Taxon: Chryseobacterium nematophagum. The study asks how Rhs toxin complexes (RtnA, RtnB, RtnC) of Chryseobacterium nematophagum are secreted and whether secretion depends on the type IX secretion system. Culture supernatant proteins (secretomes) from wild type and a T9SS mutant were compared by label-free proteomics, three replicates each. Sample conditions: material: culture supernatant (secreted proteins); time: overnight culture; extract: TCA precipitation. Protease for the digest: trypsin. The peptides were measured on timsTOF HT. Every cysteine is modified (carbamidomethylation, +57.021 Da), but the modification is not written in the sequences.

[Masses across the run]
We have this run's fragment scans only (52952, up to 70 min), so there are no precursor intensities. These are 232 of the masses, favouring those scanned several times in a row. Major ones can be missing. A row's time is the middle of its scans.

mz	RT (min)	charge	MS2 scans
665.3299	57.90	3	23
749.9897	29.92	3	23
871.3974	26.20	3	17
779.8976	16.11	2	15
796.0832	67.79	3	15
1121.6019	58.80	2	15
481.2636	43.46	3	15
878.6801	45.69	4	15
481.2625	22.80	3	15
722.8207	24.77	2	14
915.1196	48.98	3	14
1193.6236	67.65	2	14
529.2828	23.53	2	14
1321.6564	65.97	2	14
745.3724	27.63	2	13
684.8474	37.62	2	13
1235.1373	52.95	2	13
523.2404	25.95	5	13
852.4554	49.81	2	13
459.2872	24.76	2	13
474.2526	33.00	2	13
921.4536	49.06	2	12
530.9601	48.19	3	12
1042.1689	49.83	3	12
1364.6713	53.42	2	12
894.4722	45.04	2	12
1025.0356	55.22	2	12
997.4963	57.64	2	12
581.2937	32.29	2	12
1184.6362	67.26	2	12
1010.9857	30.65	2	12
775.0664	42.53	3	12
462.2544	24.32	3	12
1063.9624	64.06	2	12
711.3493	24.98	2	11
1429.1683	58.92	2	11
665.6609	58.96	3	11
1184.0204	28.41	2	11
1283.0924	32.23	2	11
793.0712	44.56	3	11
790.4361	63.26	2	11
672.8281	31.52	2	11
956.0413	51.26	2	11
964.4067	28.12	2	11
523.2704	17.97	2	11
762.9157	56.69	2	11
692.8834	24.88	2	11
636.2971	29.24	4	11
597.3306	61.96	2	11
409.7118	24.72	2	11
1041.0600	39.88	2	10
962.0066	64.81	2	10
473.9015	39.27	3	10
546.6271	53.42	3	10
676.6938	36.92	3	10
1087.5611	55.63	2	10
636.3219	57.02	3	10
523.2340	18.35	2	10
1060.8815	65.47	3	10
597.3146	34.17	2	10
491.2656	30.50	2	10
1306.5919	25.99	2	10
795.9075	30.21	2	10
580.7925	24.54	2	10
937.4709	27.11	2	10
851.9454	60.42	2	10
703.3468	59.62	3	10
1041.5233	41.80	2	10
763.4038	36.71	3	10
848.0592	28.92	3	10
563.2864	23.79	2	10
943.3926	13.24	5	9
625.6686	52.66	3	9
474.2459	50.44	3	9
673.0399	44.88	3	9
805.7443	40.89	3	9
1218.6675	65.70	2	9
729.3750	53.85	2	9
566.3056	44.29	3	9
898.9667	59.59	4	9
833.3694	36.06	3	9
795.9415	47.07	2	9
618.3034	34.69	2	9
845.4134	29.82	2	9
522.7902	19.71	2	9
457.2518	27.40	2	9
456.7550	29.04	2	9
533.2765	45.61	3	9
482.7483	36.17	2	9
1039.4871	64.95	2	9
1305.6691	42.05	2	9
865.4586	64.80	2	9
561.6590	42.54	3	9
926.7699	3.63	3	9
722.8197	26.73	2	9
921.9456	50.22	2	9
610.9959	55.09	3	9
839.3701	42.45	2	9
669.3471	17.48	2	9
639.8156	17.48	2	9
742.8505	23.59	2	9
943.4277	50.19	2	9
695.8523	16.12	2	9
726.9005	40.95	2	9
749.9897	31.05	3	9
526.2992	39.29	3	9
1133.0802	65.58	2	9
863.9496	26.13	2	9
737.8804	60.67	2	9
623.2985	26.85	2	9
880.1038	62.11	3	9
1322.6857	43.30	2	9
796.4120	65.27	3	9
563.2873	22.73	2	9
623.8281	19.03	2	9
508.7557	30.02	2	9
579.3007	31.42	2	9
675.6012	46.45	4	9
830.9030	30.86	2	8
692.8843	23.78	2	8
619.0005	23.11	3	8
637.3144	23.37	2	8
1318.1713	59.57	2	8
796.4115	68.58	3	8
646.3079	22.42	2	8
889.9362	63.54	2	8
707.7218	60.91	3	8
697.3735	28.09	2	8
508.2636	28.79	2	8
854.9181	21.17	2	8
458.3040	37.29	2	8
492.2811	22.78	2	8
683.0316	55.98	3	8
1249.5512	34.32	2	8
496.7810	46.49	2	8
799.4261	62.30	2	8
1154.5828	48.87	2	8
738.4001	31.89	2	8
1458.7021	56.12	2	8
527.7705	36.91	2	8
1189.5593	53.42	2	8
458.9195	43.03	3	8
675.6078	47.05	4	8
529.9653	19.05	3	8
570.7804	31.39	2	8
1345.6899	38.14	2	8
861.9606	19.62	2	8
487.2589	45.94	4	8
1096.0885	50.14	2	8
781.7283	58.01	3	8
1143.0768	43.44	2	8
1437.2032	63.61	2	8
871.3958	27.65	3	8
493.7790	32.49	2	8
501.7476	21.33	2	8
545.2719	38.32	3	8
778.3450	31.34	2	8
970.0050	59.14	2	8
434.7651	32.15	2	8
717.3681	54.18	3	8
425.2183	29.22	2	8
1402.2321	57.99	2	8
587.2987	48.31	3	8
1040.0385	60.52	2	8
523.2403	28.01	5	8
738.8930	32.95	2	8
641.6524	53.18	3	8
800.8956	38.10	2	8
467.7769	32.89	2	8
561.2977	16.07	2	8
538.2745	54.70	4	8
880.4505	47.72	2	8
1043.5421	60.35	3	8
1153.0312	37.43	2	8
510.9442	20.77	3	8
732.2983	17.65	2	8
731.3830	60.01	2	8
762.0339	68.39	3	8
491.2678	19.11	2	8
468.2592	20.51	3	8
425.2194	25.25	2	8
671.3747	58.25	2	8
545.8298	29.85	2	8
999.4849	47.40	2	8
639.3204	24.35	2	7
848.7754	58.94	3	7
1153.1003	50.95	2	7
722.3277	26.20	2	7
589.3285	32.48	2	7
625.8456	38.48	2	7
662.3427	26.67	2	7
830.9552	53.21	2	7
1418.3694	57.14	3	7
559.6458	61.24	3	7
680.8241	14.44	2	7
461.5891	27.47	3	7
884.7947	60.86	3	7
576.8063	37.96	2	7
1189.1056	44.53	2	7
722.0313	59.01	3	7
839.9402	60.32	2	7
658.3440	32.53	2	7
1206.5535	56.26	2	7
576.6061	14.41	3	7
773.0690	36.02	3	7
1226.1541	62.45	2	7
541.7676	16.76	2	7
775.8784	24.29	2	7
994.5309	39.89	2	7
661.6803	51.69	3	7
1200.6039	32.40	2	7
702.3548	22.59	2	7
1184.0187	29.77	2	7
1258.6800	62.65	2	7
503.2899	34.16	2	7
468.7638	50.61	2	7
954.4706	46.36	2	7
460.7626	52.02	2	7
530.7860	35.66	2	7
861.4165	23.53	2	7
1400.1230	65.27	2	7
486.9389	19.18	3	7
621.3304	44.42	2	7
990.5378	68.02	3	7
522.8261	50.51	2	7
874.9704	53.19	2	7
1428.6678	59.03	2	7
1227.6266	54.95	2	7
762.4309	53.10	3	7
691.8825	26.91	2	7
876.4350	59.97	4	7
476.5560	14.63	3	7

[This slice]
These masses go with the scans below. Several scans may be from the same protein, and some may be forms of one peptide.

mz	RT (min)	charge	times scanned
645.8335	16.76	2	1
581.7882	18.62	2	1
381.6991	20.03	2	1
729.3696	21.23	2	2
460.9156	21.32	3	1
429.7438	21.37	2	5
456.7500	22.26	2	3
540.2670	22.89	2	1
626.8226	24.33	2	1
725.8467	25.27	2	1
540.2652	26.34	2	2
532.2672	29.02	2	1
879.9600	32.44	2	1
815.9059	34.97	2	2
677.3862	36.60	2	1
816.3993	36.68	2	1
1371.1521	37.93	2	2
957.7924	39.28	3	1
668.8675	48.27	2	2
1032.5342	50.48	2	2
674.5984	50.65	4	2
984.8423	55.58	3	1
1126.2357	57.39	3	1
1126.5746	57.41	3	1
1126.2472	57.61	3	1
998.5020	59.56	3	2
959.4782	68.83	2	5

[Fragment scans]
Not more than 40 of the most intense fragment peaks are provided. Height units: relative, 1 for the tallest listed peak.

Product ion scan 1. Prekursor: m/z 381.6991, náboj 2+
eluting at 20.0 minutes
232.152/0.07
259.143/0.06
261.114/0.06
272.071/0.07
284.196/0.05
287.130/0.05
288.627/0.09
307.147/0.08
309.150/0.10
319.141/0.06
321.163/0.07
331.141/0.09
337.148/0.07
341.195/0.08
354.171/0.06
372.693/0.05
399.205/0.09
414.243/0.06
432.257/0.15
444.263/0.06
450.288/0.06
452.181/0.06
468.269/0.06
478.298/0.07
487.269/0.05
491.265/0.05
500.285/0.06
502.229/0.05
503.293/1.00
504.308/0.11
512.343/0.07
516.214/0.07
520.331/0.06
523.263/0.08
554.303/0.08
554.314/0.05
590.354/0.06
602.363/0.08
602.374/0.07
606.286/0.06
Peak annotations: 432.257 -> y4 | 503.293 -> y5 | 602.363 -> y6 | 331.141 -> b3 | 414.243 -> y4-H2O | 372.693 -> prec-H2O^2 | 284.196 -> int. VAI
Possible identities: {"CVAISGR": "90%"}
Source protein: Enoyl-CoA hydratase (D1632_04580, A0A3M7LEN0)

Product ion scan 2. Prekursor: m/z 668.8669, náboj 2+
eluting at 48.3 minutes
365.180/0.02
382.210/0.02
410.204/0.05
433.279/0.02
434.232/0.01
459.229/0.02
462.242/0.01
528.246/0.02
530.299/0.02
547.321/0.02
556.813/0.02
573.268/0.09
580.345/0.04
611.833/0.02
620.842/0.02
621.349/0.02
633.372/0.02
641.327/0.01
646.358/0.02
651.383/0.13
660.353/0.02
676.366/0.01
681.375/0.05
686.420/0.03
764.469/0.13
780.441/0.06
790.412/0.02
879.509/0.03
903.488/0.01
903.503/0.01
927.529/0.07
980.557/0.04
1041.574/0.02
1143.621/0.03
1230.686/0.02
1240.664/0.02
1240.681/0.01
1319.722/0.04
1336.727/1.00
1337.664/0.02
Peak annotations: 433.279 -> y4 | 580.345 -> y5 | 651.383 -> y6 | 764.469 -> y7 | 927.529 -> y8 | 1041.574 -> y9 | 556.813 -> y10^2 | 410.204 -> b4 | 573.268 -> b5 | 633.372 -> y6-H2O | 382.210 -> a4 | 660.353 -> prec-NH3^2 | 1336.727 -> prec
Possible identities: {"[-17.0265]-QLANYLAFTGKK": "99%"}
Source protein: Enoyl-CoA hydratase (D1632_04580, A0A3M7LEN0)

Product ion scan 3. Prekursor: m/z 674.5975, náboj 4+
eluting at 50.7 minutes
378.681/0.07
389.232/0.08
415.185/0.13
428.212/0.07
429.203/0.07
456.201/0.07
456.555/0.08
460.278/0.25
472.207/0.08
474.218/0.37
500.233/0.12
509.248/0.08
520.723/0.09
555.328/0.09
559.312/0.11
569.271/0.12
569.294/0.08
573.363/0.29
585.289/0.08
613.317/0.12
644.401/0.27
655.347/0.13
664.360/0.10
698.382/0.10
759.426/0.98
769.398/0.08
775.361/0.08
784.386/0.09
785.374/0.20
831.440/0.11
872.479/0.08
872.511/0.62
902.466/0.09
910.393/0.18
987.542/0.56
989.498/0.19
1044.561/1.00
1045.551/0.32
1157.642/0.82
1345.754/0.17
Peak annotations: 555.328 -> y5 | 831.440 -> y7 | 902.466 -> y8 | 989.498 -> y9
Possible identities: {"LIPTASHTDAEINETLSAFEAIHSK": "60%", "other": "40%"}
Source protein: Aminotransferase class I/II-fold pyridoxal phosphate-dependent enzyme (D1632_11585, A0A3M7L8D9), if the peptide is right
Likely also present: STLGDIDALAELK [z=2] - 460.278 -> y4 | 474.218 -> b5 | 573.363 -> y5 | 644.401 -> y6 | 759.426 -> y7 | 872.511 -> y8 | 987.542 -> y9 | 1044.561 -> y10 | 1157.642 -> y11

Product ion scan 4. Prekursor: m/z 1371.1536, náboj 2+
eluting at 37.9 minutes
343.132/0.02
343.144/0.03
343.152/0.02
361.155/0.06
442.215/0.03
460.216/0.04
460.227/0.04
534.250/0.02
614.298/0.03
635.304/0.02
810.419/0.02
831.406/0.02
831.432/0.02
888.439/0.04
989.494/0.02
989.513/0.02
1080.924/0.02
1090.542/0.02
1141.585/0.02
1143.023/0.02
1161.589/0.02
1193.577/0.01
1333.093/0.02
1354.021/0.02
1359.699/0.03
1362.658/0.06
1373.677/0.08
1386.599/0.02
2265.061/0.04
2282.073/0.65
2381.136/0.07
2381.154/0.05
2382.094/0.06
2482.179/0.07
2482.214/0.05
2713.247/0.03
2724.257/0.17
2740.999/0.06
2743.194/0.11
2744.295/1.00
Peak annotations: 534.250 -> y4 | 635.304 -> y5 | 831.432 -> y7 | 888.439 -> y8 | 989.494 -> y9 | 1090.542 -> y10 | 1161.589 -> y11 | 2282.073 -> y22 | 2381.136 -> y23 | 2482.179 -> y24 | 361.155 -> b3 | 460.227 -> b4 | 614.298 -> b6 | 810.419 -> b8 | 2265.061 -> y22-NH3 | 343.144 -> b3-H2O | 442.215 -> b4-H2O | 1362.658 -> prec-NH3^2
Possible identities: {"CVTVPGPVENNGCPVATTGPVTEETR": "90%"}
Source protein: OmpA family protein (D1632_16270, A0A3M7L7G0)

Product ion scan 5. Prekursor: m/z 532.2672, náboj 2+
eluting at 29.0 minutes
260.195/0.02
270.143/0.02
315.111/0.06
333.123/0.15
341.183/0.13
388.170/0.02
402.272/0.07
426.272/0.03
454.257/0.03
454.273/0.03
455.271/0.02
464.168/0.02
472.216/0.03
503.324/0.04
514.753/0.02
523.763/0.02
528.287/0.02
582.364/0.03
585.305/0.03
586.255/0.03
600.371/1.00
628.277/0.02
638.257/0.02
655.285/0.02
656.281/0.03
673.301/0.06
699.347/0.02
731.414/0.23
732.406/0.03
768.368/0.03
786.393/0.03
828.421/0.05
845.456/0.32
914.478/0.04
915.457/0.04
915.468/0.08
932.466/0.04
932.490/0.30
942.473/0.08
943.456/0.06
Peak annotations: 260.195 -> y2 | 402.272 -> y4 | 503.324 -> y5 | 600.371 -> y6 | 731.414 -> y7 | 845.456 -> y8 | 932.490 -> y9 | 333.123 -> b3 | 464.168 -> b4 | 582.364 -> y6-H2O | 828.421 -> y8-NH3 | 914.478 -> y9-H2O | 915.457 -> y9-NH3 | 315.111 -> b3-H2O | 341.183 -> int. PTAA
Possible identities: {"MSNMPTAAIK": "99%"}
Source protein: Enoyl-CoA hydratase (D1632_04580, A0A3M7LEN0)

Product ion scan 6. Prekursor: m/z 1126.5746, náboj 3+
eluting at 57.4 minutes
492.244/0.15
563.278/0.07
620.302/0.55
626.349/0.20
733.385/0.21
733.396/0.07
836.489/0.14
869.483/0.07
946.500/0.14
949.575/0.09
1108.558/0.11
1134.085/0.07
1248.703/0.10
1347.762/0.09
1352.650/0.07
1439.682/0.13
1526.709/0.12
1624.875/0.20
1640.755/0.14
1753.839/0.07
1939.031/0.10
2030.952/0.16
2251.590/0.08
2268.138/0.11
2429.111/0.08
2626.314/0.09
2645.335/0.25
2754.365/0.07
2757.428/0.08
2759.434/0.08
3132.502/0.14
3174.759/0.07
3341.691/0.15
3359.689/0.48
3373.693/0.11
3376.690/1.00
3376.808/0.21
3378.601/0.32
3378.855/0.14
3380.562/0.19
Peak annotations: 492.244 -> y4 | 563.278 -> y5 | 620.302 -> y6 | 733.385 -> y7 | 946.500 -> y9 | 1352.650 -> y13 | 1439.682 -> y14 | 1526.709 -> y15 | 1640.755 -> y16 | 1753.839 -> y17 | 2030.952 -> y19 | 2429.111 -> y23 | 626.349 -> b6 | 836.489 -> b8 | 949.575 -> b9 | 1248.703 -> b12 | 1347.762 -> b13 | 1624.875 -> b15 | 1939.031 -> b18 | 2645.335 -> b25
Possible identities: {"ILPSNTPILNNAVNYINSSN[+0.9840]GAYNVIGATDTR": "85%", "other": "15%"}
Source protein: OmpA family protein (D1632_16270, A0A3M7L7G0)

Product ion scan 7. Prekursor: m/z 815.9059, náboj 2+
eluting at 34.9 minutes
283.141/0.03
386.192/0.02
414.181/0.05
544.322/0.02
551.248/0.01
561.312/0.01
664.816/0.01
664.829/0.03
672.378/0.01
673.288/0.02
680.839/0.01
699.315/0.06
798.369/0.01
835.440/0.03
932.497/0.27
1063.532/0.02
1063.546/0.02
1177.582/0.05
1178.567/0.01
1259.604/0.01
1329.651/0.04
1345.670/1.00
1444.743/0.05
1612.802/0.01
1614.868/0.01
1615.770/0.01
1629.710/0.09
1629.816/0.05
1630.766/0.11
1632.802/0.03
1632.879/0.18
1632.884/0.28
Peak annotations: 544.322 -> y5 | 672.378 -> y6 | 835.440 -> y7 | 932.497 -> y8 | 1063.532 -> y9 | 1177.582 -> y10 | 1345.670 -> y12 | 1444.743 -> y13 | 699.315 -> b7 | 664.829 -> y12-NH3^2 | 551.248 -> b6-NH3 | 283.141 -> int. PAN | 414.181 -> int. PANM
Possible identities: {"DAVPANMPYQQVAAR": "99%"}
Source protein: OmpA family protein (D1632_16270, A0A3M7L7G0)

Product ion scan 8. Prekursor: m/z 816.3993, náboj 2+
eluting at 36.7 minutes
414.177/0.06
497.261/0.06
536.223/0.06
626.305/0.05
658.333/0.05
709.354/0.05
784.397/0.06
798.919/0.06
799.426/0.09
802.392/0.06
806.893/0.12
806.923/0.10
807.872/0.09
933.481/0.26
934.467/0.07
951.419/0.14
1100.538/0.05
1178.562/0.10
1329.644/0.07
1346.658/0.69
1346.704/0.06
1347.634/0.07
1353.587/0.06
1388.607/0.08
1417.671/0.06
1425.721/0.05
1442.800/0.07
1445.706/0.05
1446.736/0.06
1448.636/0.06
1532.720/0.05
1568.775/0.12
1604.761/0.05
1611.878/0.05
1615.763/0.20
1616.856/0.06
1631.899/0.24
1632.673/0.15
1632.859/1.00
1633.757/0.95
Peak annotations: 933.481 -> y8 | 1178.562 -> y10 | 1346.658 -> y12 | 1445.706 -> y13 | 1329.644 -> y12-NH3 | 807.872 -> prec-NH3^2
Possible identities: {"DAVPANMPYQQ[+0.9840]VAAR": "30%", "DAVPANMPYQ[+0.9840]QVAAR": "30%", "other": "40%"}
Source protein: OmpA family protein (D1632_16270, A0A3M7L7G0), if the peptide is right

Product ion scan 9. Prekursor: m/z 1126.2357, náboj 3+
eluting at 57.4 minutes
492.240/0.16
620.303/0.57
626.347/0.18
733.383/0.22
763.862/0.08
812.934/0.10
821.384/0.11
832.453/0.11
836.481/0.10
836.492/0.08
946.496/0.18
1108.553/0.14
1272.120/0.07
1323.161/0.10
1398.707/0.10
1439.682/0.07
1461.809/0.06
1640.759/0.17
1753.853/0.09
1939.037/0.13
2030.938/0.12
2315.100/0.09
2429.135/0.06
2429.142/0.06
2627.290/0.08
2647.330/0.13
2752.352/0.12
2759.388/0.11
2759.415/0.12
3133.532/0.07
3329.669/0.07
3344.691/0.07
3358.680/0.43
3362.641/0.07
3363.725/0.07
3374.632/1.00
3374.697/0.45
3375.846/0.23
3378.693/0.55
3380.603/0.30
Against scan 6, this peptide measures about 1.02 Da lighter. The peaks in common include that scan's b6, b8, b18, y4, y6, y7 and y9.
Peak annotations: 492.240 -> y4 | 620.303 -> y6 | 733.383 -> y7 | 832.453 -> y8 | 946.496 -> y9 | 626.347 -> b6 | 836.492 -> b8 | 1461.809 -> b14 | 1939.037 -> b18 | 3133.532 -> y30-NH3 | 2627.290 -> b25-NH3
Possible identities: {"ILPSNTPILNNAVNYINSSNGAYNVIGATDTR": "90%"}
Source protein: OmpA family protein (D1632_16270, A0A3M7L7G0)

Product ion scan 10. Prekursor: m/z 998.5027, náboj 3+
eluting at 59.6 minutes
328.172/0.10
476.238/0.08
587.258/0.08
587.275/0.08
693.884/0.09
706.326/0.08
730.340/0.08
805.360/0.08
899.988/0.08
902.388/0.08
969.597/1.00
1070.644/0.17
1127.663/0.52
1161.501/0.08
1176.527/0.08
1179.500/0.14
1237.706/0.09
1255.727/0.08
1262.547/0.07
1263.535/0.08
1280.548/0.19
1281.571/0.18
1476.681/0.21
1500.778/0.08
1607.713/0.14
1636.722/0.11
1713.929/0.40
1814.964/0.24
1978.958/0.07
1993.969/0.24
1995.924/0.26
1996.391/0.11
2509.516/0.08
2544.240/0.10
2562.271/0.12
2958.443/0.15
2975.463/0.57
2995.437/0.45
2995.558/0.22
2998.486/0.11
Peak annotations: 969.597 -> y9 | 1070.644 -> y10 | 1127.663 -> y11 | 1255.727 -> y12 | 693.884 -> y13^2 | 1713.929 -> y16 | 1814.964 -> y17 | 2562.271 -> y24 | 1179.500 -> b11 | 1280.548 -> b12 | 1476.681 -> b14 | 1607.713 -> b15 | 1237.706 -> y12-H2O | 1500.778 -> y14-NH3 | 2544.240 -> y24-H2O | 902.388 -> b9-H2O | 1161.501 -> b11-H2O | 1262.547 -> b12-H2O | 1263.535 -> b12-NH3
Possible identities: {"GFNIGDTNTCVTPVMMQGTPVEATLLVK": "90%"}
Source protein: Aminotransferase class I/II-fold pyridoxal phosphate-dependent enzyme (D1632_11585, A0A3M7L8D9)

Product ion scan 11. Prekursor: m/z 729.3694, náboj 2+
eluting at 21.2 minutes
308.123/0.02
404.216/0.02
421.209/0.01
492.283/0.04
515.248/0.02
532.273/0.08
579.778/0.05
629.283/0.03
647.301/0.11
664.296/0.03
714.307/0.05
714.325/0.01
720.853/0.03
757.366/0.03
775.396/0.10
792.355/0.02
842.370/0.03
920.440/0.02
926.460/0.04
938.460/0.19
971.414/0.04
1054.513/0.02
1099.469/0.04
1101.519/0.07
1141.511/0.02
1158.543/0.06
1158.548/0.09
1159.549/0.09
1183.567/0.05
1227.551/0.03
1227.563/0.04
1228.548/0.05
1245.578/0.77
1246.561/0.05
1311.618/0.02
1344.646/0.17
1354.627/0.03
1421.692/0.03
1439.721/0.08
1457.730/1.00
Peak annotations: 404.216 -> y3 | 532.273 -> y4 | 647.301 -> y5 | 775.396 -> y6 | 938.460 -> y7 | 1101.519 -> y8 | 1158.543 -> y9 | 579.778 -> y9^2 | 1245.578 -> y10 | 1344.646 -> y11 | 926.460 -> b8 | 1054.513 -> b9 | 1183.567 -> b10 | 1311.618 -> b11 | 515.248 -> y4-NH3 | 920.440 -> y7-H2O | 1141.511 -> y9-NH3 | 1227.563 -> y10-H2O | 1228.548 -> y10-NH3 | 720.853 -> prec-NH3^2 | 1457.730 -> prec | 308.123 -> int. SGY | 1159.549 -> y9 13C
Possible identities: {"LVSGYYKDQEQK": "99%"}
Source protein: Aminotransferase class I/II-fold pyridoxal phosphate-dependent enzyme (D1632_11585, A0A3M7L8D9)

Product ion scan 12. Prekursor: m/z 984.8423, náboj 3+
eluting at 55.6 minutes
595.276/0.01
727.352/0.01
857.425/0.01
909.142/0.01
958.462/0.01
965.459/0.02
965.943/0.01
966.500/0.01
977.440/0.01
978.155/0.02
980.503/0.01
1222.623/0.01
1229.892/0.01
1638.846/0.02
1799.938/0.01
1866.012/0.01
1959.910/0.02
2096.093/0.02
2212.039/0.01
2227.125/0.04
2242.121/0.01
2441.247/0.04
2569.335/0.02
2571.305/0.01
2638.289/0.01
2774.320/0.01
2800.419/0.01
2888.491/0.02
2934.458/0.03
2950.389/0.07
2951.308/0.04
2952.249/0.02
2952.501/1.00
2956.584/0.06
Peak annotations: 1638.846 -> y16 | 1866.012 -> y18 | 2096.093 -> y20 | 2227.125 -> y21 | 2441.247 -> y23 | 2569.335 -> y24 | 857.425 -> b9 | 958.462 -> b10 | 1799.938 -> b17 | 595.276 -> b7-H2O | 2952.501 -> prec
Possible identities: {"GPTGAQTLMTEVKPFQLGSM[+15.9949]FAQAGAGLK": "90%"}
Source protein: OmpA family protein (D1632_16270, A0A3M7L7G0)

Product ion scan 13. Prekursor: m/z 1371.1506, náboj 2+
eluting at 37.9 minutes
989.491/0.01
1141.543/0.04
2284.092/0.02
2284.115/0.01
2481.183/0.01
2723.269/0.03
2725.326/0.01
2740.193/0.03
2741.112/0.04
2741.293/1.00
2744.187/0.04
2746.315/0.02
Peak annotations: 989.491 -> y9 | 1141.543 -> y22^2 | 2741.293 -> prec
Possible identities: {"CVTVPGPVENNGCPVATTGPVTEETR": "60%", "other": "40%"}
Source protein: OmpA family protein (D1632_16270, A0A3M7L7G0), if the peptide is right

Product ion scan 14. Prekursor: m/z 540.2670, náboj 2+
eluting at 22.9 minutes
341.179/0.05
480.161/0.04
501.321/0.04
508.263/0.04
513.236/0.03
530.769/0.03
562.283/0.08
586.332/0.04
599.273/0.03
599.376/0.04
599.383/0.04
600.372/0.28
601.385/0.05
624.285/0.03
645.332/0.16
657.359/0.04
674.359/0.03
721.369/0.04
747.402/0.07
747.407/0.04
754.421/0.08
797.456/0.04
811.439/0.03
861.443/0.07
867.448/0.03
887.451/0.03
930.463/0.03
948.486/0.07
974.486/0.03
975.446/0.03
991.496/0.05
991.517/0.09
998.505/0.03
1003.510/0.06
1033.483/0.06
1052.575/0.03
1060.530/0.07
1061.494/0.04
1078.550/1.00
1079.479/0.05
Relative to scan 5, this peptide measures about 16.00 Da heavier. The peaks in common include scan 5's y6. Shifted by that mass: scan 5's b4 to 480.161, y7 to 747.407, y8 to 861.443, y9 to 948.486.
Peak annotations: 600.372 -> y6 | 747.407 -> y7 | 861.443 -> y8 | 948.486 -> y9 | 480.161 -> b4 | 797.456 -> y8-CH4SO | 930.463 -> y9-H2O | 508.263 -> prec-CH4SO^2
Possible identities: {"MSNM[+15.9949]PTAAIK": "90%"}
Source protein: Enoyl-CoA hydratase (D1632_04580, A0A3M7LEN0)

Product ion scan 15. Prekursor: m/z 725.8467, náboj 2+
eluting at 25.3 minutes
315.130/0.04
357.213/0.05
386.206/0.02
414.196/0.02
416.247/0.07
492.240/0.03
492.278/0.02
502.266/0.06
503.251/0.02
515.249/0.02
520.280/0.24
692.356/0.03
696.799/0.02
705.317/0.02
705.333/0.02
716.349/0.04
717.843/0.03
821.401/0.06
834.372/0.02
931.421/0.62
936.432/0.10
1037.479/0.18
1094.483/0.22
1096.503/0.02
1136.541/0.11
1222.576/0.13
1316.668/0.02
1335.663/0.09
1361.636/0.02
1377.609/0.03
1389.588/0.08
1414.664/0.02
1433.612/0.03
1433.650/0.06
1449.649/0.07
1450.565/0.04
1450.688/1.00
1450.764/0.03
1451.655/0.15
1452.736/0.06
Peak annotations: 416.247 -> y4 | 705.317 -> y6 | 834.372 -> y7 | 931.421 -> y8 | 1094.483 -> y9 | 1222.576 -> y10 | 1335.663 -> y11 | 357.213 -> b3 | 520.280 -> b4 | 502.266 -> b4-H2O | 503.251 -> b4-NH3 | 1450.688 -> prec
Possible identities: {"DLKYPECEPATK": "99%"}
Source protein: OmpA family protein (D1632_16270, A0A3M7L7G0)

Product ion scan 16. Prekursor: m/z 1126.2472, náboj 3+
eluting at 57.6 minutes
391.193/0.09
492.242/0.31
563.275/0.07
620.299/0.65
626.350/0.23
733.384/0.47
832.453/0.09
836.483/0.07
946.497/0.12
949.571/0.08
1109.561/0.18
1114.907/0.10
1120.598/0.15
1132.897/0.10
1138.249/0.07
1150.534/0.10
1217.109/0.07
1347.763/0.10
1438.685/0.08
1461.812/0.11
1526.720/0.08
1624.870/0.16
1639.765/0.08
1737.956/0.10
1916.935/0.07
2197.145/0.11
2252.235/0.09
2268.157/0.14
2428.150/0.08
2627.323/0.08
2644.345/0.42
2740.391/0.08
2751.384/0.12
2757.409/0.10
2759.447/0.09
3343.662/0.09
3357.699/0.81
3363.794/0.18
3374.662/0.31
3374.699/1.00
Same precursor as scan 9 and at about the same time. Recurring here: that scan's b6, b8, b14, y4, y6, y7, y8 and y9.
Peak annotations: 391.193 -> y3 | 492.242 -> y4 | 563.275 -> y5 | 620.299 -> y6 | 733.384 -> y7 | 832.453 -> y8 | 946.497 -> y9 | 1109.561 -> y10 | 1438.685 -> y14 | 1639.765 -> y16 | 2428.150 -> y23 | 2751.384 -> y26 | 626.350 -> b6 | 836.483 -> b8 | 949.571 -> b9 | 1347.763 -> b13 | 1461.812 -> b14 | 1624.870 -> b15 | 1737.956 -> b16 | 2197.145 -> b21 | 2268.157 -> b22 | 2644.345 -> b25 | 2757.409 -> b26 | 2627.323 -> b25-NH3 | 2740.391 -> b26-NH3
Possible identities: {"ILPSNTPILNNAVNYINSSNGAYNVIGATDTR": "99%"}
Source protein: OmpA family protein (D1632_16270, A0A3M7L7G0)

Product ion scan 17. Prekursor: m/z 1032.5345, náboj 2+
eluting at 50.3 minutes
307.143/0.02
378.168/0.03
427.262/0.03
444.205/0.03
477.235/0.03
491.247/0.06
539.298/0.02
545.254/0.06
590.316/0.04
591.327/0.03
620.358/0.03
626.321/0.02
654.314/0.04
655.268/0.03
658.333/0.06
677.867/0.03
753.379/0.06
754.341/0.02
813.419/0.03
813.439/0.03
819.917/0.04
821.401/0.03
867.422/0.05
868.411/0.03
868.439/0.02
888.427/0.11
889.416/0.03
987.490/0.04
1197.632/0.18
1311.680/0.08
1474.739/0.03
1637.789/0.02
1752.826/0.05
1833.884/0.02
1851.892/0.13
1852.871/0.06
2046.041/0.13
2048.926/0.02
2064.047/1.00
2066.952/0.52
Peak annotations: 307.143 -> y2 | 444.205 -> y3 | 545.254 -> y4 | 658.333 -> y5 | 888.427 -> y7 | 987.490 -> y8 | 1197.632 -> y10 | 1311.680 -> y11 | 1474.739 -> y12 | 1637.789 -> y13 | 1752.826 -> y14 | 1851.892 -> y15 | 427.262 -> b4 | 590.316 -> b5 | 753.379 -> b6 | 867.422 -> b7 | 868.411 -> y14-NH3^2 | 1833.884 -> y15-H2O | 2064.047 -> prec | 378.168 -> int. VDY | 477.235 -> int. VVDY
Possible identities: {"IVVDYYNPLVTEITHCK": "99%"}
Source protein: Enoyl-CoA hydratase (D1632_04580, A0A3M7LEN0)

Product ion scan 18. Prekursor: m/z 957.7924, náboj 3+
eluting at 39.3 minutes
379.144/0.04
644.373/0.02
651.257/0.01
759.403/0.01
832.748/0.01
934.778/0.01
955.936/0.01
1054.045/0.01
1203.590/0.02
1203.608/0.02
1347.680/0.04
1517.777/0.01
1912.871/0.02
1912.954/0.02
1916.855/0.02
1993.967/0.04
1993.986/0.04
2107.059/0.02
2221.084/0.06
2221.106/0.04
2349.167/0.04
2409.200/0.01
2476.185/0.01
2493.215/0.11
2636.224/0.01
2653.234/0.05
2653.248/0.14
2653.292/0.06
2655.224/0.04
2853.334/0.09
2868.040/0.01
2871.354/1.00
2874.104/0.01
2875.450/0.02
Peak annotations: 644.373 -> y5 | 759.403 -> y6 | 1347.680 -> y11 | 1517.777 -> y13 | 1993.967 -> y17 | 2107.059 -> y18 | 2221.106 -> y19 | 2349.167 -> y20 | 1203.590 -> y21^2 | 2493.215 -> y22 | 2653.248 -> y23 | 379.144 -> b3 | 651.257 -> b6 | 2476.185 -> y22-NH3 | 2636.224 -> y23-NH3 | 2871.354 -> prec
Possible identities: {"AFCSGQNLEEAFAVGKEHHDQDIIR": "90%"}
Source protein: Enoyl-CoA hydratase (D1632_04580, A0A3M7LEN0)

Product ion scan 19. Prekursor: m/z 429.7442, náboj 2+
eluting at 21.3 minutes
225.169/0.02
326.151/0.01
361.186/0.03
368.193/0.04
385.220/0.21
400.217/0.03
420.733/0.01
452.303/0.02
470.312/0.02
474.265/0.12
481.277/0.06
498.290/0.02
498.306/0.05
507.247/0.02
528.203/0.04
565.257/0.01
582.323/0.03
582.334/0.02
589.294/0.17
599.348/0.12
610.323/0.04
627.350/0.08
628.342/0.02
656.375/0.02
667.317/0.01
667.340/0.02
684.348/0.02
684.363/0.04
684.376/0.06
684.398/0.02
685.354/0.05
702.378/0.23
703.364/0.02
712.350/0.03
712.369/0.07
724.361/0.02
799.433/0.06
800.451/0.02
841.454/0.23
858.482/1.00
Peak annotations: 361.186 -> y3 | 474.265 -> y4 | 589.294 -> y5 | 702.378 -> y6 | 385.220 -> b3 | 498.306 -> b4 | 627.350 -> b5 | 684.363 -> b6 | 685.354 -> y6-NH3 | 368.193 -> b3-NH3 | 481.277 -> b4-NH3 | 610.323 -> b5-NH3 | 667.340 -> b6-NH3 | 470.312 -> a4 | 599.348 -> a5 | 656.375 -> a6 | 420.733 -> prec-H2O^2 | 858.482 -> prec
Possible identities: {"RIDIEGR": "99%"}
Source protein: OmpA family protein (D1632_16270, A0A3M7L7G0)

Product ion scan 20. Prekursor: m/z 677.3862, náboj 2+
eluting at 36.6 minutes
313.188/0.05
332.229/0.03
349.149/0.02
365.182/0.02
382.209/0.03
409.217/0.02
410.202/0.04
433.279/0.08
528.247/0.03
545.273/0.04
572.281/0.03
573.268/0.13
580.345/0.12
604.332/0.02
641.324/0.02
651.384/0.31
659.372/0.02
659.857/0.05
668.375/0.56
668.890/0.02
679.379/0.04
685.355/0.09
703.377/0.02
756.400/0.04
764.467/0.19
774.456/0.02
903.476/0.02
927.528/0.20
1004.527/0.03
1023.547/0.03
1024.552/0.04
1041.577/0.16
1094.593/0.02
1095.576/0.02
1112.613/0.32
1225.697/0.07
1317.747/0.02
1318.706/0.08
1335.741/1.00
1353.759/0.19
Against scan 2, this peptide measures about 17.04 Da heavier. Recurring here: that scan's y4, y5, y6, y7, y8 and y9.
Peak annotations: 332.229 -> y3 | 433.279 -> y4 | 580.345 -> y5 | 651.384 -> y6 | 764.467 -> y7 | 927.528 -> y8 | 1041.577 -> y9 | 1112.613 -> y10 | 1225.697 -> y11 | 313.188 -> b3 | 703.377 -> b6 | 604.332 -> b11^2 | 1024.552 -> y9-NH3 | 1094.593 -> y10-H2O | 1095.576 -> y10-NH3 | 409.217 -> b4-H2O | 410.202 -> b4-NH3 | 572.281 -> b5-H2O | 573.268 -> b5-NH3 | 756.400 -> b7-H2O | 903.476 -> b8-H2O | 1004.527 -> b9-H2O | 668.375 -> prec-H2O^2 | 1353.759 -> prec | 349.149 -> int. ANY
Possible identities: {"QLANYLAFTGKK": "99%"}
Source protein: Enoyl-CoA hydratase (D1632_04580, A0A3M7LEN0)

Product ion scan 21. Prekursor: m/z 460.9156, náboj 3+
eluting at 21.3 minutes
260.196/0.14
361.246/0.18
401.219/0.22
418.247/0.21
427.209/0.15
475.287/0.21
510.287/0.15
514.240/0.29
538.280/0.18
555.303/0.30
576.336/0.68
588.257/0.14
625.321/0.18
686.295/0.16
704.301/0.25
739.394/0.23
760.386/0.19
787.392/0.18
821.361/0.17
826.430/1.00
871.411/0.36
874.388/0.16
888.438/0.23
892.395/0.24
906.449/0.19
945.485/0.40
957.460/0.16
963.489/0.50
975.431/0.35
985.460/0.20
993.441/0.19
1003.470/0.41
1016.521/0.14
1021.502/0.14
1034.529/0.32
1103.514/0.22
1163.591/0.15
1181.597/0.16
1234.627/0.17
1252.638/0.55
Peak annotations: 260.196 -> y2 | 361.246 -> y3 | 475.287 -> y4 | 576.336 -> y5 | 739.394 -> y6 | 826.430 -> y7 | 963.489 -> y8 | 1034.529 -> y9 | 1181.597 -> y10 | 1252.638 -> y11 | 418.247 -> b4 | 555.303 -> b5 | 906.449 -> b8 | 1234.627 -> b11 | 945.485 -> y8-H2O | 1016.521 -> y9-H2O | 1163.591 -> y10-H2O | 401.219 -> b4-NH3 | 538.280 -> b5-NH3 | 625.321 -> b6-NH3 | 787.392 -> b7-H2O | 888.438 -> b8-H2O | 1003.470 -> b9-NH3 | 1103.514 -> b10-H2O | 427.209 -> int. AFAH
Possible identities: {"KAFAHSYTNTLK": "99%"}
Source protein: Enoyl-CoA hydratase (D1632_04580, A0A3M7LEN0)

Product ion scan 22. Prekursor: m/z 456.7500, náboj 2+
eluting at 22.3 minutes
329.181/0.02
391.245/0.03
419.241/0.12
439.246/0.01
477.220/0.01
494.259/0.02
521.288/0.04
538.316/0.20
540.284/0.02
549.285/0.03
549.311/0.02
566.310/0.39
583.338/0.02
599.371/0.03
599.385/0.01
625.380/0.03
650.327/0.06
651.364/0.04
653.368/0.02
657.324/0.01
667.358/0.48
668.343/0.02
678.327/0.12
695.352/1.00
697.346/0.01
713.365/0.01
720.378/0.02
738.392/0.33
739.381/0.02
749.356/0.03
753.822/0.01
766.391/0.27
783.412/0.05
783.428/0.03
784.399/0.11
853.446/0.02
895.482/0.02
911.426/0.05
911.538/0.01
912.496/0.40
Peak annotations: 494.259 -> y4 | 657.324 -> y5 | 419.241 -> b3 | 566.310 -> b4 | 695.352 -> b5 | 766.391 -> b6 | 329.181 -> y3-H2O | 549.285 -> b4-NH3 | 678.327 -> b5-NH3 | 749.356 -> b6-NH3 | 391.245 -> a3 | 538.316 -> a4 | 667.358 -> a5 | 738.392 -> a6 | 912.496 -> prec
Possible identities: {"RVYFEAK": "99%"}
Source protein: OmpA family protein (D1632_16270, A0A3M7L7G0)

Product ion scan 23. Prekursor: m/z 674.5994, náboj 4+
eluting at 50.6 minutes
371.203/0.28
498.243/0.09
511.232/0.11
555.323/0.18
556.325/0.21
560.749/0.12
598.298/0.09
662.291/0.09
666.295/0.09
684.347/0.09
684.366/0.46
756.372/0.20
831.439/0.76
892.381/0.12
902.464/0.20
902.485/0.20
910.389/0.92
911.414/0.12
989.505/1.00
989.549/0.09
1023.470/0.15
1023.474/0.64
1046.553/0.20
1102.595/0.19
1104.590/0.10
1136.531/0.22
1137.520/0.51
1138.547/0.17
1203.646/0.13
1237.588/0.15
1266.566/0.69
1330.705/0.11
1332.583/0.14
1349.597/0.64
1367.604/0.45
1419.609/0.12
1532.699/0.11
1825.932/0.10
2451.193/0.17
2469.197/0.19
Peak annotations: 371.203 -> y3 | 555.323 -> y5 | 684.366 -> y6 | 831.439 -> y7 | 902.464 -> y8 | 989.505 -> y9 | 1102.595 -> y10 | 1203.646 -> y11 | 2469.197 -> y23 | 2451.193 -> y23-H2O
Possible identities: {"LIPTASHTDAEINETLSAFEAIHSK": "90%"}
Source protein: Aminotransferase class I/II-fold pyridoxal phosphate-dependent enzyme (D1632_11585, A0A3M7L8D9)

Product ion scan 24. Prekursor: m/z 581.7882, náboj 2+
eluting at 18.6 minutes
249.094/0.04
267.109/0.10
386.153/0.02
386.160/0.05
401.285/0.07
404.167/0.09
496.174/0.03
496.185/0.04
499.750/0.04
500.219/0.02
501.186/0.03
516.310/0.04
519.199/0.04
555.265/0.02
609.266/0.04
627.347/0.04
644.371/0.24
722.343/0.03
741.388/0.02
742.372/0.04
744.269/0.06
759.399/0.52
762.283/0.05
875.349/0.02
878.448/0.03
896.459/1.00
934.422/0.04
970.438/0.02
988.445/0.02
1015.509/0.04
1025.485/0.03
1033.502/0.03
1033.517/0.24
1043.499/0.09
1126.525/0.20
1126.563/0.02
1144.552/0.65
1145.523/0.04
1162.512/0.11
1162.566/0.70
Peak annotations: 401.285 -> y3 | 516.310 -> y4 | 644.371 -> y5 | 759.399 -> y6 | 896.459 -> y7 | 1033.517 -> y8 | 267.109 -> b2 | 404.167 -> b3 | 519.199 -> b4 | 762.283 -> b6 | 875.349 -> b7 | 988.445 -> b8 | 627.347 -> y5-NH3 | 741.388 -> y6-H2O | 742.372 -> y6-NH3 | 878.448 -> y7-H2O | 1015.509 -> y8-H2O | 249.094 -> b2-H2O | 386.160 -> b3-H2O | 501.186 -> b4-H2O | 744.269 -> b6-H2O | 970.438 -> b8-H2O | 1162.566 -> prec
Possible identities: {"EHHDQDIIR": "99%"}
Source protein: Enoyl-CoA hydratase (D1632_04580, A0A3M7LEN0)

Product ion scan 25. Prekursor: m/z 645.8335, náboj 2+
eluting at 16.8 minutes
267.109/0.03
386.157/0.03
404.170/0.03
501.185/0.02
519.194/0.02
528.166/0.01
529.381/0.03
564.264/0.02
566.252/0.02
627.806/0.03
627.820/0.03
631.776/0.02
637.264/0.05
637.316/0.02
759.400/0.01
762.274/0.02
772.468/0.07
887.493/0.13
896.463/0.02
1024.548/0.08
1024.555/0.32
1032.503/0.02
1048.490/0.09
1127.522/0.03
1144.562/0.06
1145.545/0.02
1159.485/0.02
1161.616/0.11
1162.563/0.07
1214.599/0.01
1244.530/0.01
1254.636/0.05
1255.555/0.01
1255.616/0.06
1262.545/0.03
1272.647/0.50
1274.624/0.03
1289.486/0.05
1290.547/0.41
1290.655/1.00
Against scan 24, this peptide measures about 128.09 Da heavier. Recurring here: that scan's b2, b3, b4 and b6. Moved by the same mass: scan 24's y3 to 529.381 (y4 here), y5 to 772.468 (y6 here), y6 to 887.493 (y7 here), y7 to 1024.555 (y8 here), y8 to 1161.616 (y9 here).
Peak annotations: 529.381 -> y4 | 772.468 -> y6 | 887.493 -> y7 | 1024.555 -> y8 | 1161.616 -> y9 | 267.109 -> b2 | 404.170 -> b3 | 519.194 -> b4 | 762.274 -> b6 | 1144.562 -> b9 | 386.157 -> b3-H2O | 501.185 -> b4-H2O | 1127.522 -> b9-NH3 | 564.264 -> b9-NH3^2 | 637.316 -> prec-NH3^2 | 1290.655 -> prec
Possible identities: {"EHHDQDIIRK": "99%"}
Source protein: Enoyl-CoA hydratase (D1632_04580, A0A3M7LEN0)

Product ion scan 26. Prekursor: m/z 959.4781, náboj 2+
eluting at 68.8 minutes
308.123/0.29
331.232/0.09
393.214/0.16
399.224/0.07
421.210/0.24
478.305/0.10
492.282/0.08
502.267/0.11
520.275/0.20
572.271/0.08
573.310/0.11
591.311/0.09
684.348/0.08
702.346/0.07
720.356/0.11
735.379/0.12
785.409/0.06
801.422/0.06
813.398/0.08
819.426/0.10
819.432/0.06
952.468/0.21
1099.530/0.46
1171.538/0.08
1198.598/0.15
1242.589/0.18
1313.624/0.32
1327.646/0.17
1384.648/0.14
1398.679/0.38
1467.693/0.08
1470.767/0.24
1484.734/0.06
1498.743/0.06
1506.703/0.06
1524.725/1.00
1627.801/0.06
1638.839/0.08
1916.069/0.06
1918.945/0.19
Peak annotations: 331.232 -> y3 | 478.305 -> y4 | 952.468 -> y8 | 1099.530 -> y9 | 1198.598 -> y10 | 1327.646 -> y11 | 1398.679 -> y12 | 308.123 -> b3 | 421.210 -> b4 | 520.275 -> b5 | 591.311 -> b6 | 720.356 -> b7 | 819.426 -> b8 | 502.267 -> b5-H2O | 573.310 -> b6-H2O | 702.346 -> b7-H2O | 801.422 -> b8-H2O | 393.214 -> a4 | 492.282 -> a5 | 399.224 -> int. VAEV
Possible identities: {"SYGLVAEVFSEEEFALK": "99%"}
Source protein: Enoyl-CoA hydratase (D1632_04580, A0A3M7LEN0)

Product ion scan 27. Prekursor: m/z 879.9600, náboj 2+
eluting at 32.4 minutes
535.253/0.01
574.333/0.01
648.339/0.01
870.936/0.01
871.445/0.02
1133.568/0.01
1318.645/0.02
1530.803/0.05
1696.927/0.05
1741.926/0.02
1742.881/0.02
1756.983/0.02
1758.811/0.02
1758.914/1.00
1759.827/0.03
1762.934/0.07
Peak annotations: 535.253 -> y4 | 648.339 -> y5 | 1133.568 -> y9 | 1318.645 -> y11 | 1530.803 -> y13 | 870.936 -> prec-H2O^2 | 871.445 -> prec-NH3^2 | 1758.914 -> prec
Possible identities: {"LDVLANKNQDIEVCK": "90%"}
Source protein: OmpA family protein (D1632_16270, A0A3M7L7G0)

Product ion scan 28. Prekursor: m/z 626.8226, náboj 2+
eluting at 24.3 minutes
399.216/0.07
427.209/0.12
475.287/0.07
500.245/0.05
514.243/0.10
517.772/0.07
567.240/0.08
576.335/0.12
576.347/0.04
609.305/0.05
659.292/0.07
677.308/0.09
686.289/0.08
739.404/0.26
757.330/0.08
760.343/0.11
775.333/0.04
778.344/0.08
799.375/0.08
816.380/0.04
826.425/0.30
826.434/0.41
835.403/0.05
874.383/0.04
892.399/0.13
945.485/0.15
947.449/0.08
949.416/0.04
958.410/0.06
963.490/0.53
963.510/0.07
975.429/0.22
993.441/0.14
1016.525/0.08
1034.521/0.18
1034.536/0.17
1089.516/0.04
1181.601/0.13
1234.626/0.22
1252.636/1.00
Compared with scan 21, the neutral mass is about 128.09 Da lighter. Recurring here: scan 21's y4, y5, y6, y7, y8, y9 and y10. Moved by the same mass: scan 21's b5 to 427.209 (b4 here), b8 to 778.344 (b7 here).
Peak annotations: 475.287 -> y4 | 576.335 -> y5 | 739.404 -> y6 | 826.434 -> y7 | 963.490 -> y8 | 1034.521 -> y9 | 517.772 -> y9^2 | 1181.601 -> y10 | 427.209 -> b4 | 514.243 -> b5 | 677.308 -> b6 | 778.344 -> b7 | 892.399 -> b8 | 993.441 -> b9 | 945.485 -> y8-H2O | 1016.525 -> y9-H2O | 659.292 -> b6-H2O | 760.343 -> b7-H2O | 874.383 -> b8-H2O | 975.429 -> b9-H2O | 1089.516 -> b10-NH3 | 399.216 -> a4 | 1252.636 -> prec
Possible identities: {"AFAHSYTNTLK": "99%"}
Source protein: Enoyl-CoA hydratase (D1632_04580, A0A3M7LEN0)

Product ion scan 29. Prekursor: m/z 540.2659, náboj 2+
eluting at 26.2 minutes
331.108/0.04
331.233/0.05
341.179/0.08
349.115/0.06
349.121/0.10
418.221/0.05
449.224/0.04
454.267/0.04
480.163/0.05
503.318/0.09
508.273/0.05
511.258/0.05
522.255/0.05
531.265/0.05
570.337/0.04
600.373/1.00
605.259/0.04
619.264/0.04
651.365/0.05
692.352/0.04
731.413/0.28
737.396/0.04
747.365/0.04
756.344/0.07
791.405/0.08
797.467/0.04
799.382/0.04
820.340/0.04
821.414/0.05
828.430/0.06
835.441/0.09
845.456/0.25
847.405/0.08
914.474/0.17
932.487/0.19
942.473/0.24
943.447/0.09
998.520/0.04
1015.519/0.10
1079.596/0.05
Relative to scan 5, this peptide measures about 16.00 Da heavier. The peaks in common include that scan's y5, y6, y7, y8 and y9. Shifted by that mass: that scan's b3 to 349.115, b4 to 480.163.
Peak annotations: 331.233 -> y3 | 503.318 -> y5 | 600.373 -> y6 | 731.413 -> y7 | 845.456 -> y8 | 932.487 -> y9 | 349.115 -> b3 | 480.163 -> b4 | 820.340 -> b8 | 828.430 -> y8-NH3 | 914.474 -> y9-H2O | 331.108 -> b3-H2O | 531.265 -> prec-H2O^2 | 341.179 -> int. PTAA | 454.267 -> int. PTAAI
Possible identities: {"M[+15.9949]SNMPTAAIK": "99%"}
Source protein: Enoyl-CoA hydratase (D1632_04580, A0A3M7LEN0)

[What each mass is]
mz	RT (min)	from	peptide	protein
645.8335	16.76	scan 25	EHHDQDIIRK	Enoyl-CoA hydratase (A0A3M7LEN0)
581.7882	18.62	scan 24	EHHDQDIIR	Enoyl-CoA hydratase (A0A3M7LEN0)
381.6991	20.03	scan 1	CVAISGR	Enoyl-CoA hydratase (A0A3M7LEN0)
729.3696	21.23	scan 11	LVSGYYKDQEQK	Aminotransferase class I/II-fold pyridoxal phosphate-dependent enzyme (A0A3M7L8D9)
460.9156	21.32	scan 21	KAFAHSYTNTLK	Enoyl-CoA hydratase (A0A3M7LEN0)
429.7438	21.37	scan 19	RIDIEGR	OmpA family protein (A0A3M7L7G0)
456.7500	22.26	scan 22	RVYFEAK	OmpA family protein (A0A3M7L7G0)
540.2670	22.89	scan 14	MSNM[+15.9949]PTAAIK	Enoyl-CoA hydratase (A0A3M7LEN0)
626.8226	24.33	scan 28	AFAHSYTNTLK	Enoyl-CoA hydratase (A0A3M7LEN0)
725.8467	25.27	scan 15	DLKYPECEPATK	OmpA family protein (A0A3M7L7G0)
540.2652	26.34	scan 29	M[+15.9949]SNMPTAAIK	Enoyl-CoA hydratase (A0A3M7LEN0)
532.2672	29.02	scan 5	MSNMPTAAIK	Enoyl-CoA hydratase (A0A3M7LEN0)
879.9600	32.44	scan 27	LDVLANKNQDIEVCK	OmpA family protein (A0A3M7L7G0)
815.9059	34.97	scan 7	DAVPANMPYQQVAAR	OmpA family protein (A0A3M7L7G0)
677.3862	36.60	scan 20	QLANYLAFTGKK	Enoyl-CoA hydratase (A0A3M7LEN0)
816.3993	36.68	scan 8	DAVPANMPYQQ[+0.9840]VAAR (only a guess)	OmpA family protein (A0A3M7L7G0), if the peptide is right
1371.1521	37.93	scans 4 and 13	CVTVPGPVENNGCPVATTGPVTEETR	OmpA family protein (A0A3M7L7G0)
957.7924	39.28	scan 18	AFCSGQNLEEAFAVGKEHHDQDIIR	Enoyl-CoA hydratase (A0A3M7LEN0)
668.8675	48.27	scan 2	[-17.0265]-QLANYLAFTGKK	Enoyl-CoA hydratase (A0A3M7LEN0)
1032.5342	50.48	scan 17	IVVDYYNPLVTEITHCK	Enoyl-CoA hydratase (A0A3M7LEN0)
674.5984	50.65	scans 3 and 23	LIPTASHTDAEINETLSAFEAIHSK	Aminotransferase class I/II-fold pyridoxal phosphate-dependent enzyme (A0A3M7L8D9)
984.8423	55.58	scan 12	GPTGAQTLMTEVKPFQLGSM[+15.9949]FAQAGAGLK	OmpA family protein (A0A3M7L7G0)
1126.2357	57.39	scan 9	ILPSNTPILNNAVNYINSSNGAYNVIGATDTR	OmpA family protein (A0A3M7L7G0)
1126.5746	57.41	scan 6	ILPSNTPILNNAVNYINSSN[+0.9840]GAYNVIGATDTR	OmpA family protein (A0A3M7L7G0)
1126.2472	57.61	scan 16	ILPSNTPILNNAVNYINSSNGAYNVIGATDTR	OmpA family protein (A0A3M7L7G0)
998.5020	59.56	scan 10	GFNIGDTNTCVTPVMMQGTPVEATLLVK	Aminotransferase class I/II-fold pyridoxal phosphate-dependent enzyme (A0A3M7L8D9)
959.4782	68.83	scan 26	SYGLVAEVFSEEEFALK	Enoyl-CoA hydratase (A0A3M7LEN0)

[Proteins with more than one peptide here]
- Scans 1, 2, 5, 14, 17, 18, 20, 21, 24, 25, 26, 28 and 29: 10 peptides of Enoyl-CoA hydratase (D1632_04580, A0A3M7LEN0). These scans cover residues 52-58, 61-103, 162-173, 181-197, 205-214 and 218-229 of its 266 residues.
- Scans 4, 6, 7, 9, 12, 15, 16, 19, 22 and 27: 8 peptides of OmpA family protein (D1632_16270, A0A3M7L7G0). These scans cover residues 120-134, 182-210, 216-222, 285-299, 345-370, 384-415, 455-466 and 477-483 of its 483 residues. Scans 8 and 13 may belong here too.
- Scans 10, 11 and 23: 3 peptides of Aminotransferase class I/II-fold pyridoxal phosphate-dependent enzyme (D1632_11585, A0A3M7L8D9). These scans cover residues 322-349 and 376-412 of its 424 residues. Scan 3 may belong here too.